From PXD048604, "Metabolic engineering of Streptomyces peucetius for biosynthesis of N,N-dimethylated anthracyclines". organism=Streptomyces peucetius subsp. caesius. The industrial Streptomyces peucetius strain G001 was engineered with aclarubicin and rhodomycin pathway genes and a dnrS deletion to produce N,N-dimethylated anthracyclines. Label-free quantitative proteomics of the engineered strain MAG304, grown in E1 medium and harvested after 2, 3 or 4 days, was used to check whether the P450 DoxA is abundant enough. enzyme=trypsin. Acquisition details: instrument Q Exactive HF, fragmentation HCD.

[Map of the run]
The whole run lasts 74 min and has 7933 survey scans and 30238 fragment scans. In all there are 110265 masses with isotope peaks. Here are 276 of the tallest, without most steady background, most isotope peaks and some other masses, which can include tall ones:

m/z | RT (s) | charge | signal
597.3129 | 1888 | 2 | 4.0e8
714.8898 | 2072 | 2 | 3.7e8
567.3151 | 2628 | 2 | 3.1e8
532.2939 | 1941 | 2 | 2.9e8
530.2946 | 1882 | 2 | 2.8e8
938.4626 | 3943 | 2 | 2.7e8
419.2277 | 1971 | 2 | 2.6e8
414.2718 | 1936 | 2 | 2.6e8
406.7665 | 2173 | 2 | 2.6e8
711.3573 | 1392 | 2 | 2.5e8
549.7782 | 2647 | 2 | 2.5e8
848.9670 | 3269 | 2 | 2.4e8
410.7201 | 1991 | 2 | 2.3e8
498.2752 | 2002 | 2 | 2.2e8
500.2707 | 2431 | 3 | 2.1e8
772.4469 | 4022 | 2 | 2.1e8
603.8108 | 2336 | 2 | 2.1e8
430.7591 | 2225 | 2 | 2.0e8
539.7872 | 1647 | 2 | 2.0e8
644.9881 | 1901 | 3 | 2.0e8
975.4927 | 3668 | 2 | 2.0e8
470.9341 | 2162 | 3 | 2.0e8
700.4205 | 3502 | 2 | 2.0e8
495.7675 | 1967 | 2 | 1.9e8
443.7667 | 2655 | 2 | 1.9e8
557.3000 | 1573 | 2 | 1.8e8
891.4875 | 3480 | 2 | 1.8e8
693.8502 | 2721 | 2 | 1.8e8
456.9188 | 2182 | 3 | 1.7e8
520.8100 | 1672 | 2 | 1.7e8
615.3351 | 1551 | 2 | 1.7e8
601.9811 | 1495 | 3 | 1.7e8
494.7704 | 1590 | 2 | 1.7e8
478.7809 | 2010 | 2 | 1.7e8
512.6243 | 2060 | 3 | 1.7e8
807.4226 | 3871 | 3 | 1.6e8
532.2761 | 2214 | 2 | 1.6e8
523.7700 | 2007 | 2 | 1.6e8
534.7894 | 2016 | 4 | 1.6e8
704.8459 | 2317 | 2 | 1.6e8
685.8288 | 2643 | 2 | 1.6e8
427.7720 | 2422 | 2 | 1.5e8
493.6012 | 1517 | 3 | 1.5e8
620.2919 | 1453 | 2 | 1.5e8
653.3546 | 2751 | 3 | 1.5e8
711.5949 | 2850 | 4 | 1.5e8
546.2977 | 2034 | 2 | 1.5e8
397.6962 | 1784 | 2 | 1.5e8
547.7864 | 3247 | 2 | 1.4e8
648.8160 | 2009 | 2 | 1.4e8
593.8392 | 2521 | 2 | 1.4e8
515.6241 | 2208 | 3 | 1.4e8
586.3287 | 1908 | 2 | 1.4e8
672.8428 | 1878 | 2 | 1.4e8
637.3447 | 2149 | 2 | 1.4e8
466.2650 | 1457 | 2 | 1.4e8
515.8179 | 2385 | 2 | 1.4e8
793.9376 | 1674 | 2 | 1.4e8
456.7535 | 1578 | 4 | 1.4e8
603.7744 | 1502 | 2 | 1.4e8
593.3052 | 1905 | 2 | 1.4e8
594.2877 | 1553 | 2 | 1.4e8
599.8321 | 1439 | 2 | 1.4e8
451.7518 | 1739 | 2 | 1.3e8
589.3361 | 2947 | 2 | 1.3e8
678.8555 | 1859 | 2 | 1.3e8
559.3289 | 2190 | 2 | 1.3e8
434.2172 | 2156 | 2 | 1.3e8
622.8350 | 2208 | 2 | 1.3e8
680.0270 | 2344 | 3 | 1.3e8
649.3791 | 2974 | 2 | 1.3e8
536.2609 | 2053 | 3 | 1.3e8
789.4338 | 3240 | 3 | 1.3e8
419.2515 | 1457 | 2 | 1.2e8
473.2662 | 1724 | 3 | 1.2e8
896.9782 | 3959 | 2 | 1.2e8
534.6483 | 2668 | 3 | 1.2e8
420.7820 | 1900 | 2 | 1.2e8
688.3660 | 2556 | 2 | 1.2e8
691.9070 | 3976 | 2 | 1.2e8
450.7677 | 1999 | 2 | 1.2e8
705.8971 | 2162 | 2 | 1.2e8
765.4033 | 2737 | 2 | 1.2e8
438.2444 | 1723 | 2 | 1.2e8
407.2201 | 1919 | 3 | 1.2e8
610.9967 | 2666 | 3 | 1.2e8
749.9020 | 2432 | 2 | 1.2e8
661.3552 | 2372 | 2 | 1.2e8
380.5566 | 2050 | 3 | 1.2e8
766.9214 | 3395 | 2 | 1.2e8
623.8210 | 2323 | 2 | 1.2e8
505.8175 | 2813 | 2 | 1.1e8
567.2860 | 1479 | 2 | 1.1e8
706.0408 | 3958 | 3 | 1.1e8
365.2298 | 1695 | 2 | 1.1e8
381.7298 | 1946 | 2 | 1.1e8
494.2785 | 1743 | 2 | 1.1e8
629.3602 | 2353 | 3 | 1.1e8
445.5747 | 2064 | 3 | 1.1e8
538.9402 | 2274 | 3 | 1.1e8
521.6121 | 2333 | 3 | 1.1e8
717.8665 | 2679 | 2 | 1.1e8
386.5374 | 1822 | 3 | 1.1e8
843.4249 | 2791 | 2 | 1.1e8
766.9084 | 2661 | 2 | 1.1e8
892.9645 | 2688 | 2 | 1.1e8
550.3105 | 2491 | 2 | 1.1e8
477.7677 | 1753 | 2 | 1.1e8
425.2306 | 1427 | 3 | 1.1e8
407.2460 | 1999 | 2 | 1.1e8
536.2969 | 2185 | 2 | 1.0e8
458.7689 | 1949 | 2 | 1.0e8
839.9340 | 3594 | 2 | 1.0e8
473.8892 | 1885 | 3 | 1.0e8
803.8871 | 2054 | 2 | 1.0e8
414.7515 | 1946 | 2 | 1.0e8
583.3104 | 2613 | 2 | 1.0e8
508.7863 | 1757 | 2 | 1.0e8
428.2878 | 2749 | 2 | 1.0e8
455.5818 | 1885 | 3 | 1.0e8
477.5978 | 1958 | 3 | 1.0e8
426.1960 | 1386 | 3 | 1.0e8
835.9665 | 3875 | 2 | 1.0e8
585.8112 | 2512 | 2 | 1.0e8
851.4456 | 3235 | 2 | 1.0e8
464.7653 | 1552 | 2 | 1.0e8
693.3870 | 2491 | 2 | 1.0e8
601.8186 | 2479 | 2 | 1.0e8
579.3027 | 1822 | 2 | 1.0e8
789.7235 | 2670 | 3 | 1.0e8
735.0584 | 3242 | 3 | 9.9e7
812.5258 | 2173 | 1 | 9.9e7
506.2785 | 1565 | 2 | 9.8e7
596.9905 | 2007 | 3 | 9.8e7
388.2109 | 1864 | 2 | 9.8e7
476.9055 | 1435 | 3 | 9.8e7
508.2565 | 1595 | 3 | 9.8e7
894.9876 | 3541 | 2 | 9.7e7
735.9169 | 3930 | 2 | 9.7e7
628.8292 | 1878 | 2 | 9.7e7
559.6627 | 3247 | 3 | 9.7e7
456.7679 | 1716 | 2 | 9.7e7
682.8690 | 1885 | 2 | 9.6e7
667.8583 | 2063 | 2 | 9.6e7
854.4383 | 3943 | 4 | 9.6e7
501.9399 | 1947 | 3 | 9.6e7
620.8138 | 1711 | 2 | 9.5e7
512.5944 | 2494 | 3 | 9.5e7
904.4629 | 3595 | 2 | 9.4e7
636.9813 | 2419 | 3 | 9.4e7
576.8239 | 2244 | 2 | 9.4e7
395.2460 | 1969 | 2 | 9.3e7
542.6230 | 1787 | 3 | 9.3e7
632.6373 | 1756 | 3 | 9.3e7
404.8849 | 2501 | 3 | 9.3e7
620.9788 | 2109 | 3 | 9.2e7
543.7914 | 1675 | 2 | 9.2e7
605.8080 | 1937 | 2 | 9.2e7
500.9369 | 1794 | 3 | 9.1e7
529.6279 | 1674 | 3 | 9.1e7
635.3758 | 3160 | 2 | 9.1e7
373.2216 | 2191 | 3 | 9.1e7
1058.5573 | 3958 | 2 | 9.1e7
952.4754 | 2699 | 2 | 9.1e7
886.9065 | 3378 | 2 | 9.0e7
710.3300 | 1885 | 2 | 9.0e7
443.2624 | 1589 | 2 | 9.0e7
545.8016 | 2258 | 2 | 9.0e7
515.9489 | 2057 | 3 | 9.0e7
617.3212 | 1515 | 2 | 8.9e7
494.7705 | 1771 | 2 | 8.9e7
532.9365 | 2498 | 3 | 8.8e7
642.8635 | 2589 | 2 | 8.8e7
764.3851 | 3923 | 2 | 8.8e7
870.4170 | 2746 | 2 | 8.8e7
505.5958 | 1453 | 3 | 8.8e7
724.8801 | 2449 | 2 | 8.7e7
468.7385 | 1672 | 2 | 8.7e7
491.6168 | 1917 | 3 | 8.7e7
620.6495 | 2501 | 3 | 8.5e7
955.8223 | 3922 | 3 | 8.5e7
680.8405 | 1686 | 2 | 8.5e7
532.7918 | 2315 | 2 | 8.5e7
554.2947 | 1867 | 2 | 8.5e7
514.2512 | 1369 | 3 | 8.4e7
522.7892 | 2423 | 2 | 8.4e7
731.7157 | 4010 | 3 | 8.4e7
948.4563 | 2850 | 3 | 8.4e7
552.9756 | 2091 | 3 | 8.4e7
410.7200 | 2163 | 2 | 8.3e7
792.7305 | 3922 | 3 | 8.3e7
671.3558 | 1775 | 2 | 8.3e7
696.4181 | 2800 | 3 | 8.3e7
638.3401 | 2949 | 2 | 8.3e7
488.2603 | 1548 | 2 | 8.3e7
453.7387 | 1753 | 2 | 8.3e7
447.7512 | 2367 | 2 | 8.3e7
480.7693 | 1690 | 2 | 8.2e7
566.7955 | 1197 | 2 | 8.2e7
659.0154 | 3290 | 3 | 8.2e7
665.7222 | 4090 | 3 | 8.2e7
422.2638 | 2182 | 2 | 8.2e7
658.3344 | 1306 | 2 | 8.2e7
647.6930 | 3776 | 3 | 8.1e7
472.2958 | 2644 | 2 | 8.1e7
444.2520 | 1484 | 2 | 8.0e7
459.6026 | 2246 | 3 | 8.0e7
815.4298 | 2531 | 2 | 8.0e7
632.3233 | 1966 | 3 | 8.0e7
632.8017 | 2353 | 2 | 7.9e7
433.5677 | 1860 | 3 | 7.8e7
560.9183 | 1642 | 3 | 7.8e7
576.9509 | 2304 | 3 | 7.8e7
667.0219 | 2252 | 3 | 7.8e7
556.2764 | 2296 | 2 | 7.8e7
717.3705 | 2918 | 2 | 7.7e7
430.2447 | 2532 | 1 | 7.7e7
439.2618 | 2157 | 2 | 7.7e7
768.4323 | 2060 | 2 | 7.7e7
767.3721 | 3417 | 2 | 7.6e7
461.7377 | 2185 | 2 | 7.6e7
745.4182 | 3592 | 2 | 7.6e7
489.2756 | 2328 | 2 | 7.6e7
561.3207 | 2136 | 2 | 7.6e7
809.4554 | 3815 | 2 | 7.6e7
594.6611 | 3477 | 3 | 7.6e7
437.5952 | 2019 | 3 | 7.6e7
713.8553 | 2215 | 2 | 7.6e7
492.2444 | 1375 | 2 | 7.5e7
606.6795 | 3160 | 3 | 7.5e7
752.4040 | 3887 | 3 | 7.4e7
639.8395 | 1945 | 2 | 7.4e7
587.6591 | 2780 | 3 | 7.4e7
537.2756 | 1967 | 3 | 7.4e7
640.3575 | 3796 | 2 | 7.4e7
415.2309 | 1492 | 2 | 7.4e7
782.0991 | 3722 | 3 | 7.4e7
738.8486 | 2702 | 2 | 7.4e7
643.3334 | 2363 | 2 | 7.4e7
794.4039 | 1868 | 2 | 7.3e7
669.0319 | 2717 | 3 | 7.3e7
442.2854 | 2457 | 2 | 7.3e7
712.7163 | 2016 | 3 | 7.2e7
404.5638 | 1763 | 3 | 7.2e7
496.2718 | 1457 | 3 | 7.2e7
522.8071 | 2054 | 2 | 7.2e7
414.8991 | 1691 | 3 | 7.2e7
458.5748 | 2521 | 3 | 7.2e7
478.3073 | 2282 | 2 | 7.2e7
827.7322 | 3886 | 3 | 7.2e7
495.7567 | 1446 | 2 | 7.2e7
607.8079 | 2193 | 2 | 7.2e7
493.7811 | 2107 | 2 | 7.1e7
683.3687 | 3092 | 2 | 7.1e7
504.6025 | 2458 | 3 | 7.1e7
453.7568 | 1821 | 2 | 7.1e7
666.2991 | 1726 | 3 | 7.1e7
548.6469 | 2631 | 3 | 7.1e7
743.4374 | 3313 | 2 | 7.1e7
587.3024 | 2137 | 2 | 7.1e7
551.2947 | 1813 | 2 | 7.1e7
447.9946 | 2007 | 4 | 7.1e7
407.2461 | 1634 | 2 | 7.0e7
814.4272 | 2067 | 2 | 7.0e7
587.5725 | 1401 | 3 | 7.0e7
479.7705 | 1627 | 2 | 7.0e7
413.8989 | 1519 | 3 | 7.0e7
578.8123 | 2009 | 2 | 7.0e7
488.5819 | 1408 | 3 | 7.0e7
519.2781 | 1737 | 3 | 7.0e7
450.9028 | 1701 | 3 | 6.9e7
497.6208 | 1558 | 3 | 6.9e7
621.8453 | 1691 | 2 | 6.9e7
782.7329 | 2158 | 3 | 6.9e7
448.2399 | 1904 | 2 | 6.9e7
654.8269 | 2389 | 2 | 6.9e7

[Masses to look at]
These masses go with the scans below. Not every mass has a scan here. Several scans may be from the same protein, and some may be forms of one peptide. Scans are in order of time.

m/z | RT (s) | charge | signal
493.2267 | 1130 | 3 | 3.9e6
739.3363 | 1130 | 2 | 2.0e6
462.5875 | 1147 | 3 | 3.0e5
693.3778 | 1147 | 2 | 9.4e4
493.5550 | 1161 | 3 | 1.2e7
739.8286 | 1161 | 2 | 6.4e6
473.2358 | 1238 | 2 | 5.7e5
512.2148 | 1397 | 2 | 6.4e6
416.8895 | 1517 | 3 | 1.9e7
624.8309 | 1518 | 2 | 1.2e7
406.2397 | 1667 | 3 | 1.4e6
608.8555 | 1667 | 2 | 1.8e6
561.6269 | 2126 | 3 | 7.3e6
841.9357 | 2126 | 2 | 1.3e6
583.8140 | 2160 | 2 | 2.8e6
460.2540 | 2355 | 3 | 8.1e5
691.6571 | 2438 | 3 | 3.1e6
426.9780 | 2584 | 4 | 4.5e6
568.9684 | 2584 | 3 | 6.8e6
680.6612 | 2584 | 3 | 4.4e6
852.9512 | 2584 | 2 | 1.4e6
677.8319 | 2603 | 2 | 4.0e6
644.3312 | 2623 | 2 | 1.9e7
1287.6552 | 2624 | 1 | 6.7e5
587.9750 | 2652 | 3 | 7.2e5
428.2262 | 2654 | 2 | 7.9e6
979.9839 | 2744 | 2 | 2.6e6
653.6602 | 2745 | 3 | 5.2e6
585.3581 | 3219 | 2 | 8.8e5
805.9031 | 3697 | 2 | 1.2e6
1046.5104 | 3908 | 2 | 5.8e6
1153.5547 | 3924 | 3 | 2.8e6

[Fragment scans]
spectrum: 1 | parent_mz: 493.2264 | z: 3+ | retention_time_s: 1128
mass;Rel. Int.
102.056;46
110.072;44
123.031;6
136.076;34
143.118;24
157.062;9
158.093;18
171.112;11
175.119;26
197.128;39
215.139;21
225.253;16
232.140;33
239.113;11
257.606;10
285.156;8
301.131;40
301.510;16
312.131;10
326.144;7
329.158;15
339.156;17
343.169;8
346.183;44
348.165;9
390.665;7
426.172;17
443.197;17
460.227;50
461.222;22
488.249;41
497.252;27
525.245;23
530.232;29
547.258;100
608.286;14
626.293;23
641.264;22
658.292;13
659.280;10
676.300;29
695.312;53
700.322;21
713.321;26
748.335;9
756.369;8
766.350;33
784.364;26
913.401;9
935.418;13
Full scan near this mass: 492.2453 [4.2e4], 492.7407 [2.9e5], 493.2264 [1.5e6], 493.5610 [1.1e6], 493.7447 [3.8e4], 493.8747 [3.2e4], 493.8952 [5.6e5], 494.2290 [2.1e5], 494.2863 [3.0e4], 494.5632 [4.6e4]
Peak annotations: 175.119 y1, 232.140 y2, 346.183 y3, 460.227 y4, 547.258 y5, 676.300 y6, 935.418 y9, 158.093 y1-NH3, 329.158 y3-NH3, 443.197 y4-NH3, 530.232 y5-NH3, 658.292 y6-H2O, 659.280 y6-NH3, 525.245 b4-H2O, 626.293 b5-H2O, 713.321 b6-H2O, 784.364 b7-H2O, 913.401 b8-H2O, 102.056 a1, 215.139 a2, 239.113 internal-HT, 301.131 internal-YH, 326.144 internal-HTS, 110.072 H immonium, 136.076 Y immonium
Call: ELYHTSAESNNGR 0.99

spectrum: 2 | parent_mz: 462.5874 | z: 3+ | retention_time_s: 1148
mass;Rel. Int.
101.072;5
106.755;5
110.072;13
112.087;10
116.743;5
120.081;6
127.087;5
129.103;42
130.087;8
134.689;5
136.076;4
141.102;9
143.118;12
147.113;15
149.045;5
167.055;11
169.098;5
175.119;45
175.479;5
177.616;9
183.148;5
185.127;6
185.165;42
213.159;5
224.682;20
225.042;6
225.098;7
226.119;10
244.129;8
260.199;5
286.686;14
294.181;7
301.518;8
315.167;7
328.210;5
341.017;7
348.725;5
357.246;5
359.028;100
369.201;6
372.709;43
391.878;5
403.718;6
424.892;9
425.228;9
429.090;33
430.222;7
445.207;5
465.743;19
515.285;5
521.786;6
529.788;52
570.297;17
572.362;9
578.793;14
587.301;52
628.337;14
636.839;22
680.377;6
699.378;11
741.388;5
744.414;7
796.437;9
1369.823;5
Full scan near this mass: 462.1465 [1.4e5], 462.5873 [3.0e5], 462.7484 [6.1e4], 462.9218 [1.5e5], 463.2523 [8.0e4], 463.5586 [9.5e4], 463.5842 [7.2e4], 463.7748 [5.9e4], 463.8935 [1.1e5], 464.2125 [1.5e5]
Peak annotations: 175.119 y1, 572.362 y4, 286.686 y4²⁺, 744.414 y6, 372.709 y6²⁺, 430.222 y7²⁺, 465.743 y8²⁺, 529.788 y9²⁺, 587.301 y10²⁺, 636.839 y11²⁺, 424.892 y11³⁺, 213.159 b2, 699.378 b7, 578.793 y10-NH3²⁺, 185.165 a2, 315.167 internal-DKA, 101.072 Q immonium, 112.087 R-NH3 immonium, 425.228 y11³⁺ 13C
Call: IVDKAN[Deamidated]GDQLRR 0.99

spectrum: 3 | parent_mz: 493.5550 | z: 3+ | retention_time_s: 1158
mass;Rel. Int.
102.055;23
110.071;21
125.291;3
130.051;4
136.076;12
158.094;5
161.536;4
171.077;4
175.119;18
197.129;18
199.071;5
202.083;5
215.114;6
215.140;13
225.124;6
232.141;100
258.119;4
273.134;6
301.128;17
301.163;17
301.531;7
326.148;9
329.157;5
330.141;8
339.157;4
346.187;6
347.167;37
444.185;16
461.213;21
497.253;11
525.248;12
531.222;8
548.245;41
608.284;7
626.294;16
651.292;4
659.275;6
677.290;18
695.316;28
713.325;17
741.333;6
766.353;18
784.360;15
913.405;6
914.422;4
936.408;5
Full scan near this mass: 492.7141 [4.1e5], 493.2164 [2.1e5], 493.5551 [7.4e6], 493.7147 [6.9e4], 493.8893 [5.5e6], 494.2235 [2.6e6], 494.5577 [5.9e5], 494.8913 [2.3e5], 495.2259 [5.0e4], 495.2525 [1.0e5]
Against scan 1, the neutral mass is about 0.99 Da heavier. Recurring here: scan 1's y1 and y2. Moved by the same mass: that scan's y3 to 347.167, y4 to 461.213, y5 to 548.245, y6 to 677.290, y9 to 936.408.
Peak annotations: 175.119 y1, 232.141 y2, 347.167 y3, 461.213 y4, 548.245 y5, 677.290 y6, 936.408 y9, 158.094 y1-NH3, 215.114 y2-NH3, 329.157 y3-H2O, 330.141 y3-NH3, 444.185 y4-NH3, 531.222 y5-NH3, 659.275 y6-H2O, 225.124 b2-H2O, 525.248 b4-H2O, 626.294 b5-H2O, 713.325 b6-H2O, 784.360 b7-H2O, 913.405 b8-H2O, 102.055 a1, 215.140 a2, 202.083 internal-SN, 326.148 internal-HTS, 110.071 H immonium, 136.076 Y immonium
Call: ELYHTSAESNN[Deamidated]GR 0.98

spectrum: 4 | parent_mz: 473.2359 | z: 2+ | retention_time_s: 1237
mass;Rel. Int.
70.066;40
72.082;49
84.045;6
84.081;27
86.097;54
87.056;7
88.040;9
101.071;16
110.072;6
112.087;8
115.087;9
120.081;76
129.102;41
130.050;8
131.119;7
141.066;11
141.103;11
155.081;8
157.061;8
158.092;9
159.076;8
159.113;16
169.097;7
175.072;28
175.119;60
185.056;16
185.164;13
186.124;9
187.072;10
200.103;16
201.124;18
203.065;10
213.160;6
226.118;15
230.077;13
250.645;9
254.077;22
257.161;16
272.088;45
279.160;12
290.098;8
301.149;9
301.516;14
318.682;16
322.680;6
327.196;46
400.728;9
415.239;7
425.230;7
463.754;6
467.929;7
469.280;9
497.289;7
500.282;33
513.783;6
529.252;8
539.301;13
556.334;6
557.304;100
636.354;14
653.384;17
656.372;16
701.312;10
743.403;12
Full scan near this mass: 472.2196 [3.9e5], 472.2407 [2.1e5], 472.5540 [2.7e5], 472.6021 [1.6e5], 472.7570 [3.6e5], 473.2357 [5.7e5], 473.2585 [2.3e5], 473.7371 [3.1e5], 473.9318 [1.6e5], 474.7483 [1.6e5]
Peak annotations: 175.119 y1, 500.282 y4, 250.645 y4²⁺, 557.304 y5, 656.372 y6, 743.403 y7, 203.065 b2, 290.098 b3, 158.092 y1-NH3, 185.056 b2-H2O, 272.088 b3-H2O, 88.040 a1, 175.072 a2, 155.081 internal-GP, 70.066 P immonium, 72.082 V immonium, 84.045 E-H2O immonium, 112.087 R-NH3 immonium
Call: DSSVGPVER 0.99

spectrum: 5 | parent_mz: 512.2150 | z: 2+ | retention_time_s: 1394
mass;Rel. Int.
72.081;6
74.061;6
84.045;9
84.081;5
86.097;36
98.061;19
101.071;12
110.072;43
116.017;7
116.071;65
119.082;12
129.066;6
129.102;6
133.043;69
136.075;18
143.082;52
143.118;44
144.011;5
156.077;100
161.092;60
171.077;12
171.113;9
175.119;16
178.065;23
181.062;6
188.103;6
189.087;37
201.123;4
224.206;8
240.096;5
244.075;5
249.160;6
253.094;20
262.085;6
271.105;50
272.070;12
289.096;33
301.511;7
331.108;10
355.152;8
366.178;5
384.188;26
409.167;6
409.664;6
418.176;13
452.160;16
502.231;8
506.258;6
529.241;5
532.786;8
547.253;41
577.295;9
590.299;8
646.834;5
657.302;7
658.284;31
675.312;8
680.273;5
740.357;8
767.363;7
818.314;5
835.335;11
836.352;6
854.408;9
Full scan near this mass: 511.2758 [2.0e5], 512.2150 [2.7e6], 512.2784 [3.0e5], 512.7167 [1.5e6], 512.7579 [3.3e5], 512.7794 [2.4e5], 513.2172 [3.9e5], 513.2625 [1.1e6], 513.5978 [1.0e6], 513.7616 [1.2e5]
Peak annotations: 156.077 y1, 271.105 y2, 384.188 y3, 547.253 y4, 675.312 y5, 835.335 y6, 418.176 y6²⁺, 189.087 b2, 253.094 y2-H2O, 366.178 y3-H2O, 529.241 y4-H2O, 657.302 y5-H2O, 658.284 y5-NH3, 818.314 y6-NH3, 409.167 y6-H2O²⁺, 409.664 y6-NH3²⁺, 171.077 b2-H2O, 331.108 b3-H2O, 161.092 a2, 244.075 internal-TC[Carbamidomethyl]-H2O, 262.085 internal-TC[Carbamidomethyl], 289.096 internal-C[Carbamidomethyl]Q, 452.160 internal-C[Carbamidomethyl]QY, 74.061 T immonium, 84.045 Q-NH3 immonium, 86.097 L/I immonium, 101.071 Q immonium, 110.072 H immonium, 133.043 C(cam) immonium, 136.075 Y immonium
Call: STC[Carbamidomethyl]QYLDH 0.99

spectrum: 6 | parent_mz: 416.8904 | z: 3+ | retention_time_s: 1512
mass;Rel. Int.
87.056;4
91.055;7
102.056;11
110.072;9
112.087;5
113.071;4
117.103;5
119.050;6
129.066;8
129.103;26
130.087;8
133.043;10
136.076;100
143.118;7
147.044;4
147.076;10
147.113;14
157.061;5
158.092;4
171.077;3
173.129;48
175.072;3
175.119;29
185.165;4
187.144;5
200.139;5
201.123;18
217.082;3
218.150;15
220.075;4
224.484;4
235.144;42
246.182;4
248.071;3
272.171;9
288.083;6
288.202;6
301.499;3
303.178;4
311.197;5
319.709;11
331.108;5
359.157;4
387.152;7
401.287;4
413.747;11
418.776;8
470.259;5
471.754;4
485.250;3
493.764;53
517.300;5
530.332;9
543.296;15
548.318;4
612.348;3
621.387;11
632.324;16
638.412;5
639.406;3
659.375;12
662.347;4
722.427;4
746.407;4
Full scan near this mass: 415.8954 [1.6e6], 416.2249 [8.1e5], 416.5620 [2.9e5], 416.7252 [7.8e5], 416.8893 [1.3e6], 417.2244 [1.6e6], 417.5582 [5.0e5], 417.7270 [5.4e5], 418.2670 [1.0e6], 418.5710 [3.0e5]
Peak annotations: 175.119 y1, 272.171 y2, 638.412 y5, 319.709 y5²⁺, 413.747 y7²⁺, 493.764 y8²⁺, 543.296 y9²⁺, 158.092 y1-NH3, 621.387 y5-NH3, 311.197 y5-NH3²⁺, 722.427 y6-NH3, 485.250 y8-NH3²⁺, 235.144 a2, 220.075 internal-C[Carbamidomethyl]S-CO, 248.071 internal-C[Carbamidomethyl]S, 112.087 R-NH3 immonium, 133.043 C(cam) immonium, 136.076 Y immonium
Call: YVC[Carbamidomethyl]STPLRPR 0.99

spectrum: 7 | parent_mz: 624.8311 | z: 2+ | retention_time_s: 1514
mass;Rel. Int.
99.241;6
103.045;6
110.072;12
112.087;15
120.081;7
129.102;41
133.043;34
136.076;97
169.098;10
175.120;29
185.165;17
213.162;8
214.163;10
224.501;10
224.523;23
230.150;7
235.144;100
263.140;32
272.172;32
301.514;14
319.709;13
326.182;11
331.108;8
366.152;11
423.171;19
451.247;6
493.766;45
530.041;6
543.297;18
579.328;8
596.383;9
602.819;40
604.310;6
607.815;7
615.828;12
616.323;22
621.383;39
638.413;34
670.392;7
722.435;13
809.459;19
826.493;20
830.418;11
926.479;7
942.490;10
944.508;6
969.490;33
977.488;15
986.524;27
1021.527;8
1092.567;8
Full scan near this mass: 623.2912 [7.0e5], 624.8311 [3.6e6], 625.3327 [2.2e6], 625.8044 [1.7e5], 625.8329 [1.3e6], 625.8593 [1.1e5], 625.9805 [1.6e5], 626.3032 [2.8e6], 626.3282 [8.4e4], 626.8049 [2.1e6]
The same neutral mass as scan 6, in a different charge state and at about the same time. The peaks in common include that scan's y1, y2, y5, y5²⁺, y8²⁺ and y9²⁺.
Peak annotations: 175.120 y1, 272.172 y2, 638.413 y5, 319.709 y5²⁺, 826.493 y7, 986.524 y8, 493.766 y8²⁺, 543.297 y9²⁺, 263.140 b2, 423.171 b3, 977.488 b8, 621.383 y5-NH3, 722.435 y6-NH3, 809.459 y7-NH3, 969.490 y8-NH3, 235.144 a2, 615.828 precursor-H2O²⁺, 616.323 precursor-NH3²⁺, 112.087 R-NH3 immonium, 133.043 C(cam) immonium, 136.076 Y immonium
Call: YVC[Carbamidomethyl]STPLRPR 0.99

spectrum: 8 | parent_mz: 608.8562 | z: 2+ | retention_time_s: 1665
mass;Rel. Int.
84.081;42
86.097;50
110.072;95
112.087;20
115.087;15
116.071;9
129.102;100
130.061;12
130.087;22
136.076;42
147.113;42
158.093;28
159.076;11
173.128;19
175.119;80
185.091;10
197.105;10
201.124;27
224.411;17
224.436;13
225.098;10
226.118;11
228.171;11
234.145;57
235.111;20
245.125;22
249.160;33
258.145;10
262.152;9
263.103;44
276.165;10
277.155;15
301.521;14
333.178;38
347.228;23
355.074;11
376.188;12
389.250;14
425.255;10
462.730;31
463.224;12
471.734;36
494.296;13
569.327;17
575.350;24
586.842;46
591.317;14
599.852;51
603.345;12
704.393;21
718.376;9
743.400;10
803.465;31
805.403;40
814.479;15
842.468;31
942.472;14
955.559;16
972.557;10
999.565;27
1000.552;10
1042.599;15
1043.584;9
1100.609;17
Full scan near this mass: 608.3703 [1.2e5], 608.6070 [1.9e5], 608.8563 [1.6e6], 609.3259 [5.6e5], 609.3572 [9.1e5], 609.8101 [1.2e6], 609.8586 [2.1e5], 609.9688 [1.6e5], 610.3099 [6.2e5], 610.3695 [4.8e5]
Peak annotations: 175.119 y1, 262.152 y2, 575.350 y5, 704.393 y6, 803.465 y7, 201.124 b2, 258.145 b3, 743.400 b7, 842.468 b8, 955.559 b9, 1042.599 b10, 158.093 y1-NH3, 245.125 y2-NH3, 999.565 y9-NH3, 1100.609 y10-NH3, 173.128 a2, 814.479 a8, 599.852 precursor-H2O²⁺, 86.097 L/I immonium, 112.087 R-NH3 immonium
Call: VTGRVETVLSR 0.99

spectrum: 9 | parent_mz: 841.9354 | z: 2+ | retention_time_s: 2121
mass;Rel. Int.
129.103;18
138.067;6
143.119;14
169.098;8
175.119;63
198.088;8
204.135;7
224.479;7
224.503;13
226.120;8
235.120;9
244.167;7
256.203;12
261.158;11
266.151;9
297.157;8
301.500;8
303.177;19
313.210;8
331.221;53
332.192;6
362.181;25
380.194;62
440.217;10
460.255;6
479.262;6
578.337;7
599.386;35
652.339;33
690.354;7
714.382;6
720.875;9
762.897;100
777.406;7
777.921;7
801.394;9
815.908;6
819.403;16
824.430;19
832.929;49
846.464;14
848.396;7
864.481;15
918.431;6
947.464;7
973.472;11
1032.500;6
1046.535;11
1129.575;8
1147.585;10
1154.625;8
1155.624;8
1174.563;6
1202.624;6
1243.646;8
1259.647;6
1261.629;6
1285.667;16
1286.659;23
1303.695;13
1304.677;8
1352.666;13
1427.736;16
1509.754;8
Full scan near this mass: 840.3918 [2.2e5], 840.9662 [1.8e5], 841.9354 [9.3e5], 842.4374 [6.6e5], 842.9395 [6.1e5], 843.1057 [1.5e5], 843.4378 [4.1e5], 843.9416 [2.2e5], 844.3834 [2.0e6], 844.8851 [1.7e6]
Peak annotations: 204.135 y2, 261.158 y3, 332.192 y4, 460.255 y5, 848.396 y8, 947.464 y9, 1046.535 y10, 1202.624 y12, 1259.647 y13, 1427.736 y15, 762.897 y16²⁺, 129.103 y1-H2O, 832.929 precursor-H2O²⁺, 226.120 internal-PAG, 266.151 internal-APP, 380.194 internal-PPAGG, 479.262 internal-PPAGGV
Call: SAPPAGGVVVEC[Carbamidomethyl]VQAGGK 0.99

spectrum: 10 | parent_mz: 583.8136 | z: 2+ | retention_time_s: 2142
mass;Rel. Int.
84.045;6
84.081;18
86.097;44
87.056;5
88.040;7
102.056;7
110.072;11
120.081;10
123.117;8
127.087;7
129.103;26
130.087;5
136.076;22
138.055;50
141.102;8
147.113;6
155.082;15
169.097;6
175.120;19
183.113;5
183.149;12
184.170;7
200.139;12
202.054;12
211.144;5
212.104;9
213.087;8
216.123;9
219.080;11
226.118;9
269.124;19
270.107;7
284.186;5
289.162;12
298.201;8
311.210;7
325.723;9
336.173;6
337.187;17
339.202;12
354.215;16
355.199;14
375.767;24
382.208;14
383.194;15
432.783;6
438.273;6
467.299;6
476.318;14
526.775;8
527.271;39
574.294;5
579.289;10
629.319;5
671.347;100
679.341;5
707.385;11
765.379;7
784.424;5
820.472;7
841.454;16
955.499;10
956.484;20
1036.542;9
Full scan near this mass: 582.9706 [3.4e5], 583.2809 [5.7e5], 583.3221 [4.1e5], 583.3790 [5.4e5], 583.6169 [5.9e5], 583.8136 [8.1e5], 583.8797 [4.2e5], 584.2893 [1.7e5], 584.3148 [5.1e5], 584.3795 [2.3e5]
Peak annotations: 175.120 y1, 289.162 y2, 574.294 y5, 671.347 y6, 841.454 y8, 956.484 y9, 527.271 y10²⁺, 211.144 b2, 383.194 b4, 183.149 a2, 355.199 a4, 270.107 internal-PN[Deamidated]G, 84.045 E-H2O immonium, 86.097 L/I immonium, 87.056 N immonium, 102.056 E immonium
Call: IPN[Deamidated]GLPGVENR 0.99

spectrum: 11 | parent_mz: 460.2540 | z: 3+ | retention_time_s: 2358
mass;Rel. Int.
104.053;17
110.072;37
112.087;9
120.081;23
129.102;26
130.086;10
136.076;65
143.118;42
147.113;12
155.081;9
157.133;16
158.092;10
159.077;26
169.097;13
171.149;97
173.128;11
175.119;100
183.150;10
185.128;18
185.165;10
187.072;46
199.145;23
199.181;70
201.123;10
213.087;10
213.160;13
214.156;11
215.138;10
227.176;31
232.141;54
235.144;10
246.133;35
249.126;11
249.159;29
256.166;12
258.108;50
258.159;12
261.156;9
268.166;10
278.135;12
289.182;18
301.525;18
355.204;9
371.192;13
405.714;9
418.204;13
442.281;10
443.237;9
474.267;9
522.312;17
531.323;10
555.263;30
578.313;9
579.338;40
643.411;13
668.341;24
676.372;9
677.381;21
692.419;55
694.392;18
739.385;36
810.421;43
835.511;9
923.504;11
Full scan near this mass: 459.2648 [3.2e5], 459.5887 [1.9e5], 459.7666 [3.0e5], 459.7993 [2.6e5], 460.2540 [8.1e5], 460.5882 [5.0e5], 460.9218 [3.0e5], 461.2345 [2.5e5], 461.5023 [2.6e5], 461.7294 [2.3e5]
Peak annotations: 175.119 y1, 232.141 y2, 418.204 y4, 555.263 y5, 278.135 y5²⁺, 668.341 y6, 739.385 y7, 810.421 y8, 405.714 y8²⁺, 923.504 y9, 199.145 b2, 158.092 y1-NH3, 171.149 a2, 256.166 internal-AAL, 258.108 internal-DAA, 371.192 internal-DAAL, 110.072 H immonium, 112.087 R-NH3 immonium
Call: VVDAALAALHADGR 0.99

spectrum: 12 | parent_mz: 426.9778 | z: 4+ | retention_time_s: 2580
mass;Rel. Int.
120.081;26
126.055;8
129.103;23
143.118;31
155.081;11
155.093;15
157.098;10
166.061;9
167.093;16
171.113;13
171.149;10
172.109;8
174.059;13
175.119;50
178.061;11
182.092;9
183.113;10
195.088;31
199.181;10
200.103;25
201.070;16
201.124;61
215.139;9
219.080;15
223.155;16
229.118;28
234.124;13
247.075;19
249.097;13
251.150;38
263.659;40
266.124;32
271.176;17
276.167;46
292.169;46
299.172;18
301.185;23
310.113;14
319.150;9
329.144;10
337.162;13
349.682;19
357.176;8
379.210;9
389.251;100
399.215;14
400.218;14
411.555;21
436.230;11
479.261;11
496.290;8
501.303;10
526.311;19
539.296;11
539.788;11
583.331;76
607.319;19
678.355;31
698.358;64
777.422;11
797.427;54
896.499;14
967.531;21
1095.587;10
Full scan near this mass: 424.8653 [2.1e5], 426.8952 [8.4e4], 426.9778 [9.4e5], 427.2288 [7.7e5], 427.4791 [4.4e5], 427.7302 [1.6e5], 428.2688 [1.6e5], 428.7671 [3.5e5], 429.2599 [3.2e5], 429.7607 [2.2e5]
Peak annotations: 175.119 y1, 276.167 y2, 389.251 y3, 526.311 y4, 263.659 y4²⁺, 583.331 y5, 292.169 y5²⁺, 698.358 y6, 349.682 y6²⁺, 797.427 y7, 399.215 y7²⁺, 896.499 y8, 967.531 y9, 1095.587 y10, 411.555 y11³⁺, 247.075 b2, 539.296 y10-H2O²⁺, 539.788 y10-NH3²⁺, 219.080 a2, 143.118 internal-AV-CO, 167.093 internal-GH-CO, 171.113 internal-AV, 172.109 internal-QA-CO, 195.088 internal-GH, 200.103 internal-QA, 201.124 internal-DL-CO, 215.139 internal-IT, 223.155 internal-LH-CO, 229.118 internal-DL, 251.150 internal-LH, 266.124 internal-HQ, 299.172 internal-QAV, 310.113 internal-DGH, 337.162 internal-HQA, 379.210 internal-LHQ, 436.230 internal-HQAV, 479.261 internal-DLLH
Call: MDLLHQAVVDGHITR 0.99

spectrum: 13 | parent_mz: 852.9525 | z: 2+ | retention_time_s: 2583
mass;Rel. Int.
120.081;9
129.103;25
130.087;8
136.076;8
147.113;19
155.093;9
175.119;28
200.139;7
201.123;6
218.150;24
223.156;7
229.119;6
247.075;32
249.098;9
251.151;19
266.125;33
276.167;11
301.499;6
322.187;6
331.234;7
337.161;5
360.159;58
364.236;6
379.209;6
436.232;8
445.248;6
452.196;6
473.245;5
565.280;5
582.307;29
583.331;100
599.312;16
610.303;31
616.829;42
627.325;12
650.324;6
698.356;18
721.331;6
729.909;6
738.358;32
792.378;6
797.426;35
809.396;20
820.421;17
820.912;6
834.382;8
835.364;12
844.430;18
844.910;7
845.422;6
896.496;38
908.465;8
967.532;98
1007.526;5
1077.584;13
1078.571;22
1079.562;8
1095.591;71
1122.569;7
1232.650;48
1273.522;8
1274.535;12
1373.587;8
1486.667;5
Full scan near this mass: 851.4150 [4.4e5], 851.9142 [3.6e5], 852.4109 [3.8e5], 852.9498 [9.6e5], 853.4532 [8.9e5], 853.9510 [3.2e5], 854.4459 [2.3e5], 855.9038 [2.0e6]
The same neutral mass as scan 12, at another charge and at about the same time. Recurring here: that scan's y1, y2, y5, y6, y7, y8, y9 and y10.
Peak annotations: 175.119 y1, 276.167 y2, 583.331 y5, 698.356 y6, 797.426 y7, 896.496 y8, 967.532 y9, 1095.591 y10, 1232.650 y11, 616.829 y11²⁺, 729.909 y13²⁺, 247.075 b2, 360.159 b3, 473.245 b4, 610.303 b5, 738.358 b6, 809.396 b7, 908.465 b8, 1007.526 b9, 1122.569 b10, 1077.584 y10-H2O, 1078.571 y10-NH3, 721.331 b6-NH3, 792.378 b7-NH3, 445.248 a4, 582.307 a5, 844.430 precursor-NH3²⁺, 201.123 internal-DL-CO, 223.156 internal-LH-CO, 229.119 internal-DL, 251.151 internal-LH, 266.125 internal-HQ, 337.161 internal-HQA, 364.236 internal-LLH, 379.209 internal-LHQ, 436.232 internal-HQAV
Call: MDLLHQAVVDGHITR 0.99

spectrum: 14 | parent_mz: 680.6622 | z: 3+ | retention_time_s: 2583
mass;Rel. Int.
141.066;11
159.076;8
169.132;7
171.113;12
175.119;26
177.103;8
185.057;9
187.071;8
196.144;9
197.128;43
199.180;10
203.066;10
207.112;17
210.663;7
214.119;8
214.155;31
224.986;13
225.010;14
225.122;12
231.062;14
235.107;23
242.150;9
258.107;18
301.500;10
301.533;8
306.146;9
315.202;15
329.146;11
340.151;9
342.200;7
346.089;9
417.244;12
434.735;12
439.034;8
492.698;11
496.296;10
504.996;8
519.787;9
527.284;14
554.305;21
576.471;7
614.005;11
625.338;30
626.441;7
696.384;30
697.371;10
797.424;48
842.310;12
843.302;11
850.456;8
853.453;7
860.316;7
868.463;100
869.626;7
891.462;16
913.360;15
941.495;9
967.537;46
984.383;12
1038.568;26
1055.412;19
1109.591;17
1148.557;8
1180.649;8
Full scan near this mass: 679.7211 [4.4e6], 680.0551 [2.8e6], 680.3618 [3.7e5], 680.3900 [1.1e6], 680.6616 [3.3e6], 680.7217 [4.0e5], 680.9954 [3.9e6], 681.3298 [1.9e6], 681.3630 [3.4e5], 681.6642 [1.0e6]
Peak annotations: 175.119 y1, 417.244 y3, 554.305 y4, 625.338 y5, 696.384 y6, 797.424 y7, 868.463 y8, 434.735 y8²⁺, 967.537 y9, 1038.568 y10, 519.787 y10²⁺, 1109.591 y11, 1180.649 y12, 242.150 b2, 860.316 b8, 850.456 y8-H2O, 225.122 b2-NH3, 340.151 b3-NH3, 842.310 b8-H2O, 843.302 b8-NH3, 913.360 b9-H2O, 984.383 b10-H2O, 1055.412 b11-H2O, 214.155 a2, 141.066 internal-SA-H2O, 159.076 internal-SA, 171.113 internal-AV, 185.057 internal-DS-H2O, 187.071 internal-AD, 203.066 internal-DS, 214.119 internal-AAA, 231.062 internal-DD, 258.107 internal-ADA, 329.146 internal-ADAA, 346.089 internal-DDD
Call: QLDDDSADAAAVATAAHLER 0.99

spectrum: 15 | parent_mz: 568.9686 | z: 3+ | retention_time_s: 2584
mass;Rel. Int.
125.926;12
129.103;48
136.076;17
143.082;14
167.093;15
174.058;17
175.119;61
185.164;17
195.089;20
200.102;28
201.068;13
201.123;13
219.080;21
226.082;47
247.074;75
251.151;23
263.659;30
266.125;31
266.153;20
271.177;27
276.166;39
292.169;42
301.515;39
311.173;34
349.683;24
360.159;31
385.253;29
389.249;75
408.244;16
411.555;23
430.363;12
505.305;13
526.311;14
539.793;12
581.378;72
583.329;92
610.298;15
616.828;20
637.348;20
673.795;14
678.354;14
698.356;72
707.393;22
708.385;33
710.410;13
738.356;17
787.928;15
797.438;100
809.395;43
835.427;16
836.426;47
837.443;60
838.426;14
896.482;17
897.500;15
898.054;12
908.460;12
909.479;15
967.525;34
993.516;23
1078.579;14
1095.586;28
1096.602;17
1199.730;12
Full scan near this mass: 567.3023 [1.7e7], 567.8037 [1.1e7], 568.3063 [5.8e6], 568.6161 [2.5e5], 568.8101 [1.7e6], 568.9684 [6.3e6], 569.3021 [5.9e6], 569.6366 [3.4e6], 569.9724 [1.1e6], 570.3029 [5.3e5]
Same neutral mass as scan 12, in a different charge state and at about the same time. Recurring here: that scan's y5, y5²⁺, y6, y6²⁺, y7, y8, y9 and y10.
Peak annotations: 175.119 y1, 276.166 y2, 389.249 y3, 526.311 y4, 263.659 y4²⁺, 583.329 y5, 292.169 y5²⁺, 698.356 y6, 349.683 y6²⁺, 797.438 y7, 896.482 y8, 967.525 y9, 1095.586 y10, 616.828 y11²⁺, 247.074 b2, 360.159 b3, 610.298 b5, 738.356 b6, 809.395 b7, 908.460 b8, 1078.579 y10-NH3, 539.793 y10-NH3²⁺, 219.080 a2, 167.093 internal-GH-CO, 195.089 internal-GH, 200.102 internal-QA, 251.151 internal-LH, 266.125 internal-HQ
Call: MDLLHQAVVDGHITR 0.99

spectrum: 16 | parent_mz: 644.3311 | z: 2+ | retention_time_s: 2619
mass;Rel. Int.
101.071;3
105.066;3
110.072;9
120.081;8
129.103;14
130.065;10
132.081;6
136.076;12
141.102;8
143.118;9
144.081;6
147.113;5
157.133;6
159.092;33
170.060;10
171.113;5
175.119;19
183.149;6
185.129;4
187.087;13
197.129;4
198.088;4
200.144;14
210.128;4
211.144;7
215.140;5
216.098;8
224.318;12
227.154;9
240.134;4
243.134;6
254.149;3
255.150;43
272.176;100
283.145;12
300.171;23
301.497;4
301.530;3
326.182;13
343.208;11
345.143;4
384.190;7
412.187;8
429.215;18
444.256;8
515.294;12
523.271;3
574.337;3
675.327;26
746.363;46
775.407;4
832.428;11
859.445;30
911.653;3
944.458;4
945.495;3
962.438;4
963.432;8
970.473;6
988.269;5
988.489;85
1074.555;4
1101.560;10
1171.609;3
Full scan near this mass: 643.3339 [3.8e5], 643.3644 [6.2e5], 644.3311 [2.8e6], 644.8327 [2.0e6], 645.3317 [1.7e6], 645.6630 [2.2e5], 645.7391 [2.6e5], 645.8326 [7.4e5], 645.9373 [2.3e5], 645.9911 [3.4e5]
Peak annotations: 175.119 y1, 343.208 y3, 444.256 y4, 515.294 y5, 675.327 y6, 746.363 y7, 859.445 y8, 988.489 y9, 300.171 b2, 429.215 b3, 326.182 y3-NH3, 970.473 y9-H2O, 272.176 a2, 157.133 internal-IA-CO, 185.129 internal-IA, 215.140 internal-IE-CO, 243.134 internal-IE, 159.092 W immonium
Call: WIEIAC[Carbamidomethyl]ATPAR 0.99

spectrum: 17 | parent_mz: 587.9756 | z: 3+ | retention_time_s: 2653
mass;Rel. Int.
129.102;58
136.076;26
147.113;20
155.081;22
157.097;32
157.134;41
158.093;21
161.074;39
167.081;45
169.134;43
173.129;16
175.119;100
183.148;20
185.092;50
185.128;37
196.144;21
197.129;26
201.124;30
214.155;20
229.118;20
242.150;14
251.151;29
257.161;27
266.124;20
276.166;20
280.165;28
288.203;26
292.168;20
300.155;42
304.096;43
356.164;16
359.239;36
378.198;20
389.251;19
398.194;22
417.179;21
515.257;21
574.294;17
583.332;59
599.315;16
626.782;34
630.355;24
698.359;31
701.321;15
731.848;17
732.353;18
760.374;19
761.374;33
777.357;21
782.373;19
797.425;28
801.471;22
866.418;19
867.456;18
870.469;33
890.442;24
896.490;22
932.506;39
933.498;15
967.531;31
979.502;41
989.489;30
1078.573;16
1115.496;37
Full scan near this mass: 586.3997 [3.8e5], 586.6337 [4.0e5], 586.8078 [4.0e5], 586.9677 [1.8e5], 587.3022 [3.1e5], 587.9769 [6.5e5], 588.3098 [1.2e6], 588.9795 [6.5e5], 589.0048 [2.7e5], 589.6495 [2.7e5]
Relative to scan 13, the neutral mass is about 57.01 Da heavier. Recurring here: scan 13's y1, y2, y5, y6, y7, y8 and y9. Shifted by that mass: that scan's b2 to 304.096, b3 to 417.179, b7 to 866.418.
Peak annotations: 175.119 y1, 276.166 y2, 389.251 y3, 583.332 y5, 292.168 y5²⁺, 698.359 y6, 797.425 y7, 896.490 y8, 967.531 y9, 304.096 b2, 417.179 b3, 398.194 b6²⁺, 866.418 b7, 158.093 y1-NH3, 1078.573 y10-NH3, 161.074 a1
Call: [Carbamidomethyl]-MDLLHQAVVDGHITR 0.70

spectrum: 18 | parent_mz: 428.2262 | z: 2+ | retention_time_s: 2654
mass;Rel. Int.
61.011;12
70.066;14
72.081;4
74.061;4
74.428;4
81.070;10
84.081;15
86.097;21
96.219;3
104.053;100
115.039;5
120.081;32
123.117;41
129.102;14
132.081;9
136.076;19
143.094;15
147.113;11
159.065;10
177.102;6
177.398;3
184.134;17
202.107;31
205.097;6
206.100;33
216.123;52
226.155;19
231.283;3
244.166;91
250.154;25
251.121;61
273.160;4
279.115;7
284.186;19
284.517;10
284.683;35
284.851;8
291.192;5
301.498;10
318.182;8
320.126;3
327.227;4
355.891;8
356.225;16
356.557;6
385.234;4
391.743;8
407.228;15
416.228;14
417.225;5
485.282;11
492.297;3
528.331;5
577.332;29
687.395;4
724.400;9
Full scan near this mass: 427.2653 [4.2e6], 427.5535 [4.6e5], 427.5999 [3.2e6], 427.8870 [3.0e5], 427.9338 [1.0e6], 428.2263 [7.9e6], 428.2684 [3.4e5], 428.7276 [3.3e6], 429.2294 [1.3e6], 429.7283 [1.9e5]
Peak annotations: 147.113 y1, 244.166 y2, 407.228 y3, 577.332 y5, 724.400 y6, 279.115 b2, 129.102 y1-H2O, 226.155 y2-H2O, 251.121 a2, 177.102 internal-FG-CO, 205.097 internal-FG, 318.182 internal-FGL, 70.066 P immonium, 84.081 K-NH3 immonium, 86.097 L/I immonium, 104.053 M immonium, 120.081 F immonium, 136.076 Y immonium
Call: MFGLYPK 0.99

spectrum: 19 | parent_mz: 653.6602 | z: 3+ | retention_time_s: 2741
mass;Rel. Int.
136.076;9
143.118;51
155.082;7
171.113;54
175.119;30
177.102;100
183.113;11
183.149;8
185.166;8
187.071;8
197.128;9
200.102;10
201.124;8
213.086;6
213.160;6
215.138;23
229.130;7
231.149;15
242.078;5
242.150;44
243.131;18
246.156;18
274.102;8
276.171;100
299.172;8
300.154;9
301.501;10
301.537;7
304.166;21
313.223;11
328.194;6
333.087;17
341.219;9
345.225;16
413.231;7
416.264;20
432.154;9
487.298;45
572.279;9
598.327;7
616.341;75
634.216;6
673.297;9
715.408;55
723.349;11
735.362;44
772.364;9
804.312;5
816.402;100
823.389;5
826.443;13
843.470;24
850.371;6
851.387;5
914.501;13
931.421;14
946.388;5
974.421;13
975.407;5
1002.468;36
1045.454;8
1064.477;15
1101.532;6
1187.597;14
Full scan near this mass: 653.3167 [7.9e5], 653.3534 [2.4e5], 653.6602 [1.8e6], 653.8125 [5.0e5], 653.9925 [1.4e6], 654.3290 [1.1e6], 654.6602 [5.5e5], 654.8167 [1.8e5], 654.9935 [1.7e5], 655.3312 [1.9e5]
Peak annotations: 175.119 y1, 246.156 y2, 345.225 y3, 416.264 y4, 487.298 y5, 616.341 y6, 715.408 y7, 843.470 y8, 914.501 y9, 1187.597 y12, 171.113 b2, 242.150 b3, 341.219 b4, 673.297 b7, 772.364 b8, 974.421 b10, 1045.454 b11, 229.130 y2-NH3, 328.194 y3-NH3, 598.327 y6-H2O, 826.443 y8-NH3, 413.231 y8-H2O²⁺, 143.118 a2, 313.223 a4, 187.071 internal-DA, 200.102 internal-AQ, 274.102 internal-SDA, 299.172 internal-AQV, 300.154 internal-VEA, 333.087 internal-GC[Carbamidomethyl]D, 432.154 internal-VGC[Carbamidomethyl]D
Call: AVAVGC[Carbamidomethyl]DVSDAAQVEAAVAR 0.99

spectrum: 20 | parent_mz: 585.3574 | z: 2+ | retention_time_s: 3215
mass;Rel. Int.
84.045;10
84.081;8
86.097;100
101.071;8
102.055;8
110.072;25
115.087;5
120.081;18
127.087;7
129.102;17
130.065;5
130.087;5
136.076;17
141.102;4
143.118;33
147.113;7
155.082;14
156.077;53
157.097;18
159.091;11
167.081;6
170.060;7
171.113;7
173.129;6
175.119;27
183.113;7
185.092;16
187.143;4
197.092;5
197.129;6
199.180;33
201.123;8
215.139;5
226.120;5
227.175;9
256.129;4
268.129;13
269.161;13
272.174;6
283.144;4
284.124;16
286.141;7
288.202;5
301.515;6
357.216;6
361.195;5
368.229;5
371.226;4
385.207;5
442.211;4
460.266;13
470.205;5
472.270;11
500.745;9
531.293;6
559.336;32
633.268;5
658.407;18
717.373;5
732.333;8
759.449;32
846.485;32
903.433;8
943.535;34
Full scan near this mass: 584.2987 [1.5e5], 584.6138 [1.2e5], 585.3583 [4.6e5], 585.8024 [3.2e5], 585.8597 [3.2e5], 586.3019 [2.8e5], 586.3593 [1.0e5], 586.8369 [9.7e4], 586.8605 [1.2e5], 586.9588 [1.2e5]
Peak annotations: 175.119 y1, 361.195 y2, 460.266 y3, 559.336 y4, 658.407 y5, 759.449 y6, 846.485 y7, 943.535 y8, 472.270 y8²⁺, 227.175 b2, 371.226 y6-H2O²⁺, 199.180 a2, 157.097 internal-PS-CO, 167.081 internal-PS-H2O, 173.129 internal-TV-CO, 183.113 internal-TV-H2O, 185.092 internal-PS, 201.123 internal-TV, 268.129 internal-PST-H2O, 286.141 internal-PST, 385.207 internal-PSTV, 86.097 L/I immonium, 159.091 W immonium
Call: LLPSTVVVWR 0.99

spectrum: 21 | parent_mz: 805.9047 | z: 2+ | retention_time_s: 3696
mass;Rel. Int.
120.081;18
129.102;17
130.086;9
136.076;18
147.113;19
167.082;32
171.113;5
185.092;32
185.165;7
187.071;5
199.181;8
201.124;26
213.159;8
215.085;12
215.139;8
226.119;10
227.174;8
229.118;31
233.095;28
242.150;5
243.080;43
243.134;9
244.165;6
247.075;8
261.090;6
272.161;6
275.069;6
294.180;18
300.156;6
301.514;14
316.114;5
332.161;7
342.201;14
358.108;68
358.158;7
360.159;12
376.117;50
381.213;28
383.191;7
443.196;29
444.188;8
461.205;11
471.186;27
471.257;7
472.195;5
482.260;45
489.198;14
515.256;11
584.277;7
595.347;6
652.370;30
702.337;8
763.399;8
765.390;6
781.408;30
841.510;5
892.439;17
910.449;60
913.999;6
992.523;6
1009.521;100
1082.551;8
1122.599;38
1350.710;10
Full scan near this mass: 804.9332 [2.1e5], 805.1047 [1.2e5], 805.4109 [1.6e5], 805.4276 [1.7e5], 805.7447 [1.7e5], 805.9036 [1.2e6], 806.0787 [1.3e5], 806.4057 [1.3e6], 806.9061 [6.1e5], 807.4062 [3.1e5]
Peak annotations: 147.113 y1, 294.180 y2, 381.213 y3, 482.260 y4, 595.347 y5, 652.370 y6, 781.408 y7, 910.449 y8, 1009.521 y9, 1122.599 y10, 1350.710 y12, 261.090 b2, 376.117 b3, 489.198 b4, 129.102 y1-H2O, 130.086 y1-NH3, 763.399 y7-H2O, 892.439 y8-H2O, 243.080 b2-H2O, 358.108 b3-H2O, 471.186 b4-H2O, 584.277 b5-H2O, 233.095 a2, 461.205 a4, 171.113 internal-GI, 185.165 internal-LV-CO, 187.071 internal-EG, 199.181 internal-LL-CO, 201.124 internal-DL-CO, 213.159 internal-LV, 215.139 internal-IT, 227.174 internal-LL, 229.118 internal-DL, 247.075 internal-MD, 272.161 internal-GIT, 300.156 internal-EGI, 316.114 internal-EEG, 342.201 internal-DLL, 358.158 internal-VEE, 360.159 internal-MDL, 120.081 F immonium
Call: EMDLLVEEGITSFK 0.99

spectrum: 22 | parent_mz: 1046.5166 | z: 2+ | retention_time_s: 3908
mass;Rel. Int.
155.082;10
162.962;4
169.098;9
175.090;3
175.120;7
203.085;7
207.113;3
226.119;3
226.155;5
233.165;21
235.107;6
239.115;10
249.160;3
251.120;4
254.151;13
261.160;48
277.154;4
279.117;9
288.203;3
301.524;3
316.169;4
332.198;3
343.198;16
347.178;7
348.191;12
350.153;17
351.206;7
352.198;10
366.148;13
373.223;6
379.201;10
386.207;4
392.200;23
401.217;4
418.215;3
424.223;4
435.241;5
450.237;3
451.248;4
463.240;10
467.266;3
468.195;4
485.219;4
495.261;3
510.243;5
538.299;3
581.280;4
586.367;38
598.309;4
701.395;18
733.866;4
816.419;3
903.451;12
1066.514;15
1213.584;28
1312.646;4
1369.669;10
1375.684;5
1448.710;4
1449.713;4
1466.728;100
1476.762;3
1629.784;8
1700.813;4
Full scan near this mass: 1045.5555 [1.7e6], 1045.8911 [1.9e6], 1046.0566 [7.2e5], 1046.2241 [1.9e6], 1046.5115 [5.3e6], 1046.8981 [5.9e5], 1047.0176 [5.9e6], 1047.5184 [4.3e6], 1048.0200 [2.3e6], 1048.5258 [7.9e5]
Peak annotations: 175.120 y1, 288.203 y2, 586.367 y5, 701.395 y6, 816.419 y7, 903.451 y8, 1066.514 y9, 1213.584 y10, 1312.646 y11, 1369.669 y12, 1466.728 y13, 733.866 y13²⁺, 1629.784 y14, 1700.813 y15, 261.160 b2, 392.200 b3, 463.240 b4, 1448.710 y13-H2O, 1449.713 y13-NH3, 233.165 a2, 435.241 a4, 155.082 internal-PG, 175.090 internal-MA-CO, 203.085 internal-MA, 207.113 internal-AY-CO, 235.107 internal-AY, 251.120 internal-FM-CO, 254.151 internal-PGV, 279.117 internal-FM, 350.153 internal-FMA, 366.148 internal-MAY, 401.217 internal-PGVF
Call: LFMAYPGVFYSDDGQILR 0.99

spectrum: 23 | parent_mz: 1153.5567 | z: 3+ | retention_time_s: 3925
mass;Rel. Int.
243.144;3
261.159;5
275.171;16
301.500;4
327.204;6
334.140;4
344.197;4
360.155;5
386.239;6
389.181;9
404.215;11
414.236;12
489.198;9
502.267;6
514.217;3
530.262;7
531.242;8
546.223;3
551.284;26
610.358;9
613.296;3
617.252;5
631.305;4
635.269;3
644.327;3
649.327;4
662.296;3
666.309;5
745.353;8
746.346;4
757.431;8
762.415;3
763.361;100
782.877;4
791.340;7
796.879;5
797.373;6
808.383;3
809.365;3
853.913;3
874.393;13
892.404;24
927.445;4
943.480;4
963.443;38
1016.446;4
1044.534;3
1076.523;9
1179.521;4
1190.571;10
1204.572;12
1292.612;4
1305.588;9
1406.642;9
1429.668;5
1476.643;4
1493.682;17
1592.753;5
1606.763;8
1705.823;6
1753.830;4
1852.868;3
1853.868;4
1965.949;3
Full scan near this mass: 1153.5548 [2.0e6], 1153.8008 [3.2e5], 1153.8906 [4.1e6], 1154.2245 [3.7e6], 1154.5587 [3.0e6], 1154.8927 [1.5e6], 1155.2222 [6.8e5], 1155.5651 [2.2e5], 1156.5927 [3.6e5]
Peak annotations: 275.171 y3, 404.215 y4, 551.284 y5, 666.309 y6, 763.361 y7, 892.404 y8, 963.443 y9, 1076.523 y10, 1190.571 y11, 1305.588 y12, 1406.642 y13, 1493.682 y14, 1606.763 y15, 1753.830 y16, 414.236 b4, 610.358 b6, 757.431 b7, 943.480 b9, 1044.534 b10, 1204.572 b11, 1429.668 b13, 1592.753 b14, 796.879 b14²⁺, 1705.823 b15, 745.353 y7-H2O, 746.346 y7-NH3, 874.393 y8-H2O, 530.262 y10-NH3²⁺, 1476.643 y14-NH3, 386.239 a4, 261.159 internal-LF, 334.140 internal-FGE, 344.197 internal-PVF, 360.155 internal-PDF, 389.181 internal-PQY, 489.198 internal-EPDF, 502.267 internal-PQYL, 546.223 internal-PDFEG, 631.305 internal-PVFGET, 762.415 internal-PQYLFL, 797.373 b14²⁺ 13C
Call: DKGLPVFGETC[Carbamidomethyl]PQYLFLSTDNLAEPDFEGAK 0.99

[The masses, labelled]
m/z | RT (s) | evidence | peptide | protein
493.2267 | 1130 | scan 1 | ELYHTSAESNNGR | -
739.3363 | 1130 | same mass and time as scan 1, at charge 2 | ELYHTSAESNNGR | -
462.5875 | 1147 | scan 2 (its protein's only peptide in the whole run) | IVDKAN[Deamidated]GDQLRR | MoaD/ThiS family protein (A0ABY6I7X4) (rests on one peptide)
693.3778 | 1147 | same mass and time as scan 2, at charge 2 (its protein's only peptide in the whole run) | IVDKAN[Deamidated]GDQLRR | MoaD/ThiS family protein (A0ABY6I7X4) (rests on one peptide)
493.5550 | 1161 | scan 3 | ELYHTSAESNN[Deamidated]GR | -
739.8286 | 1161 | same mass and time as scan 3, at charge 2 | ELYHTSAESNN[Deamidated]GR | -
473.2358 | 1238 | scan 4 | DSSVGPVER | -
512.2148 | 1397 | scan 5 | STC[Carbamidomethyl]QYLDH | hydA
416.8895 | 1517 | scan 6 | YVC[Carbamidomethyl]STPLRPR | hydA
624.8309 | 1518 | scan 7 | YVC[Carbamidomethyl]STPLRPR | hydA
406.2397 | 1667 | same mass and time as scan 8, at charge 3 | VTGRVETVLSR | hydA
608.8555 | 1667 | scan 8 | VTGRVETVLSR | hydA
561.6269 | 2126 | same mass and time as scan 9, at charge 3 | SAPPAGGVVVEC[Carbamidomethyl]VQAGGK | -
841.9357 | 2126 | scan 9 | SAPPAGGVVVEC[Carbamidomethyl]VQAGGK | -
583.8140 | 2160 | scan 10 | IPN[Deamidated]GLPGVENR | hydA
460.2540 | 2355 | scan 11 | VVDAALAALHADGR | -
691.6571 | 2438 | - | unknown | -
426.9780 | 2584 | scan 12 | MDLLHQAVVDGHITR | hydA
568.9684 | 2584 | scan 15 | MDLLHQAVVDGHITR | hydA
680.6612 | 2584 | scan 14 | QLDDDSADAAAVATAAHLER | -
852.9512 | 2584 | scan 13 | MDLLHQAVVDGHITR | hydA
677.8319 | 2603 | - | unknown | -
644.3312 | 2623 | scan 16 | WIEIAC[Carbamidomethyl]ATPAR | hydA
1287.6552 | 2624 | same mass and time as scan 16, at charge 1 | WIEIAC[Carbamidomethyl]ATPAR | hydA
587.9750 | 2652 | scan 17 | [Carbamidomethyl]-MDLLHQAVVDGHITR (uncertain) | hydA, if the peptide is right
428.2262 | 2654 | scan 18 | MFGLYPK | hydA
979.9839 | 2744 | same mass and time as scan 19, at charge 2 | AVAVGC[Carbamidomethyl]DVSDAAQVEAAVAR | -
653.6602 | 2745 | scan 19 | AVAVGC[Carbamidomethyl]DVSDAAQVEAAVAR | -
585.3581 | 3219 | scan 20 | LLPSTVVVWR | -
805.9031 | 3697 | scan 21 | EMDLLVEEGITSFK | hydA
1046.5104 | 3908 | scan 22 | LFMAYPGVFYSDDGQILR | hydA
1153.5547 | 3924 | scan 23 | DKGLPVFGETC[Carbamidomethyl]PQYLFLSTDNLAEPDFEGAK | hydA

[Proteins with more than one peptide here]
- Scans 5, 6, 7, 8, 10, 12, 13, 15, 16, 18, 21, 22 and 23: 10 peptides of Dihydropyrimidinase (hydA, A0ABY6IEL8). These scans cover residues 143-174, 260-300, 341-366, 369-386, 428-438 and 461-468 of its 468 residues. Scan 17 may belong here too.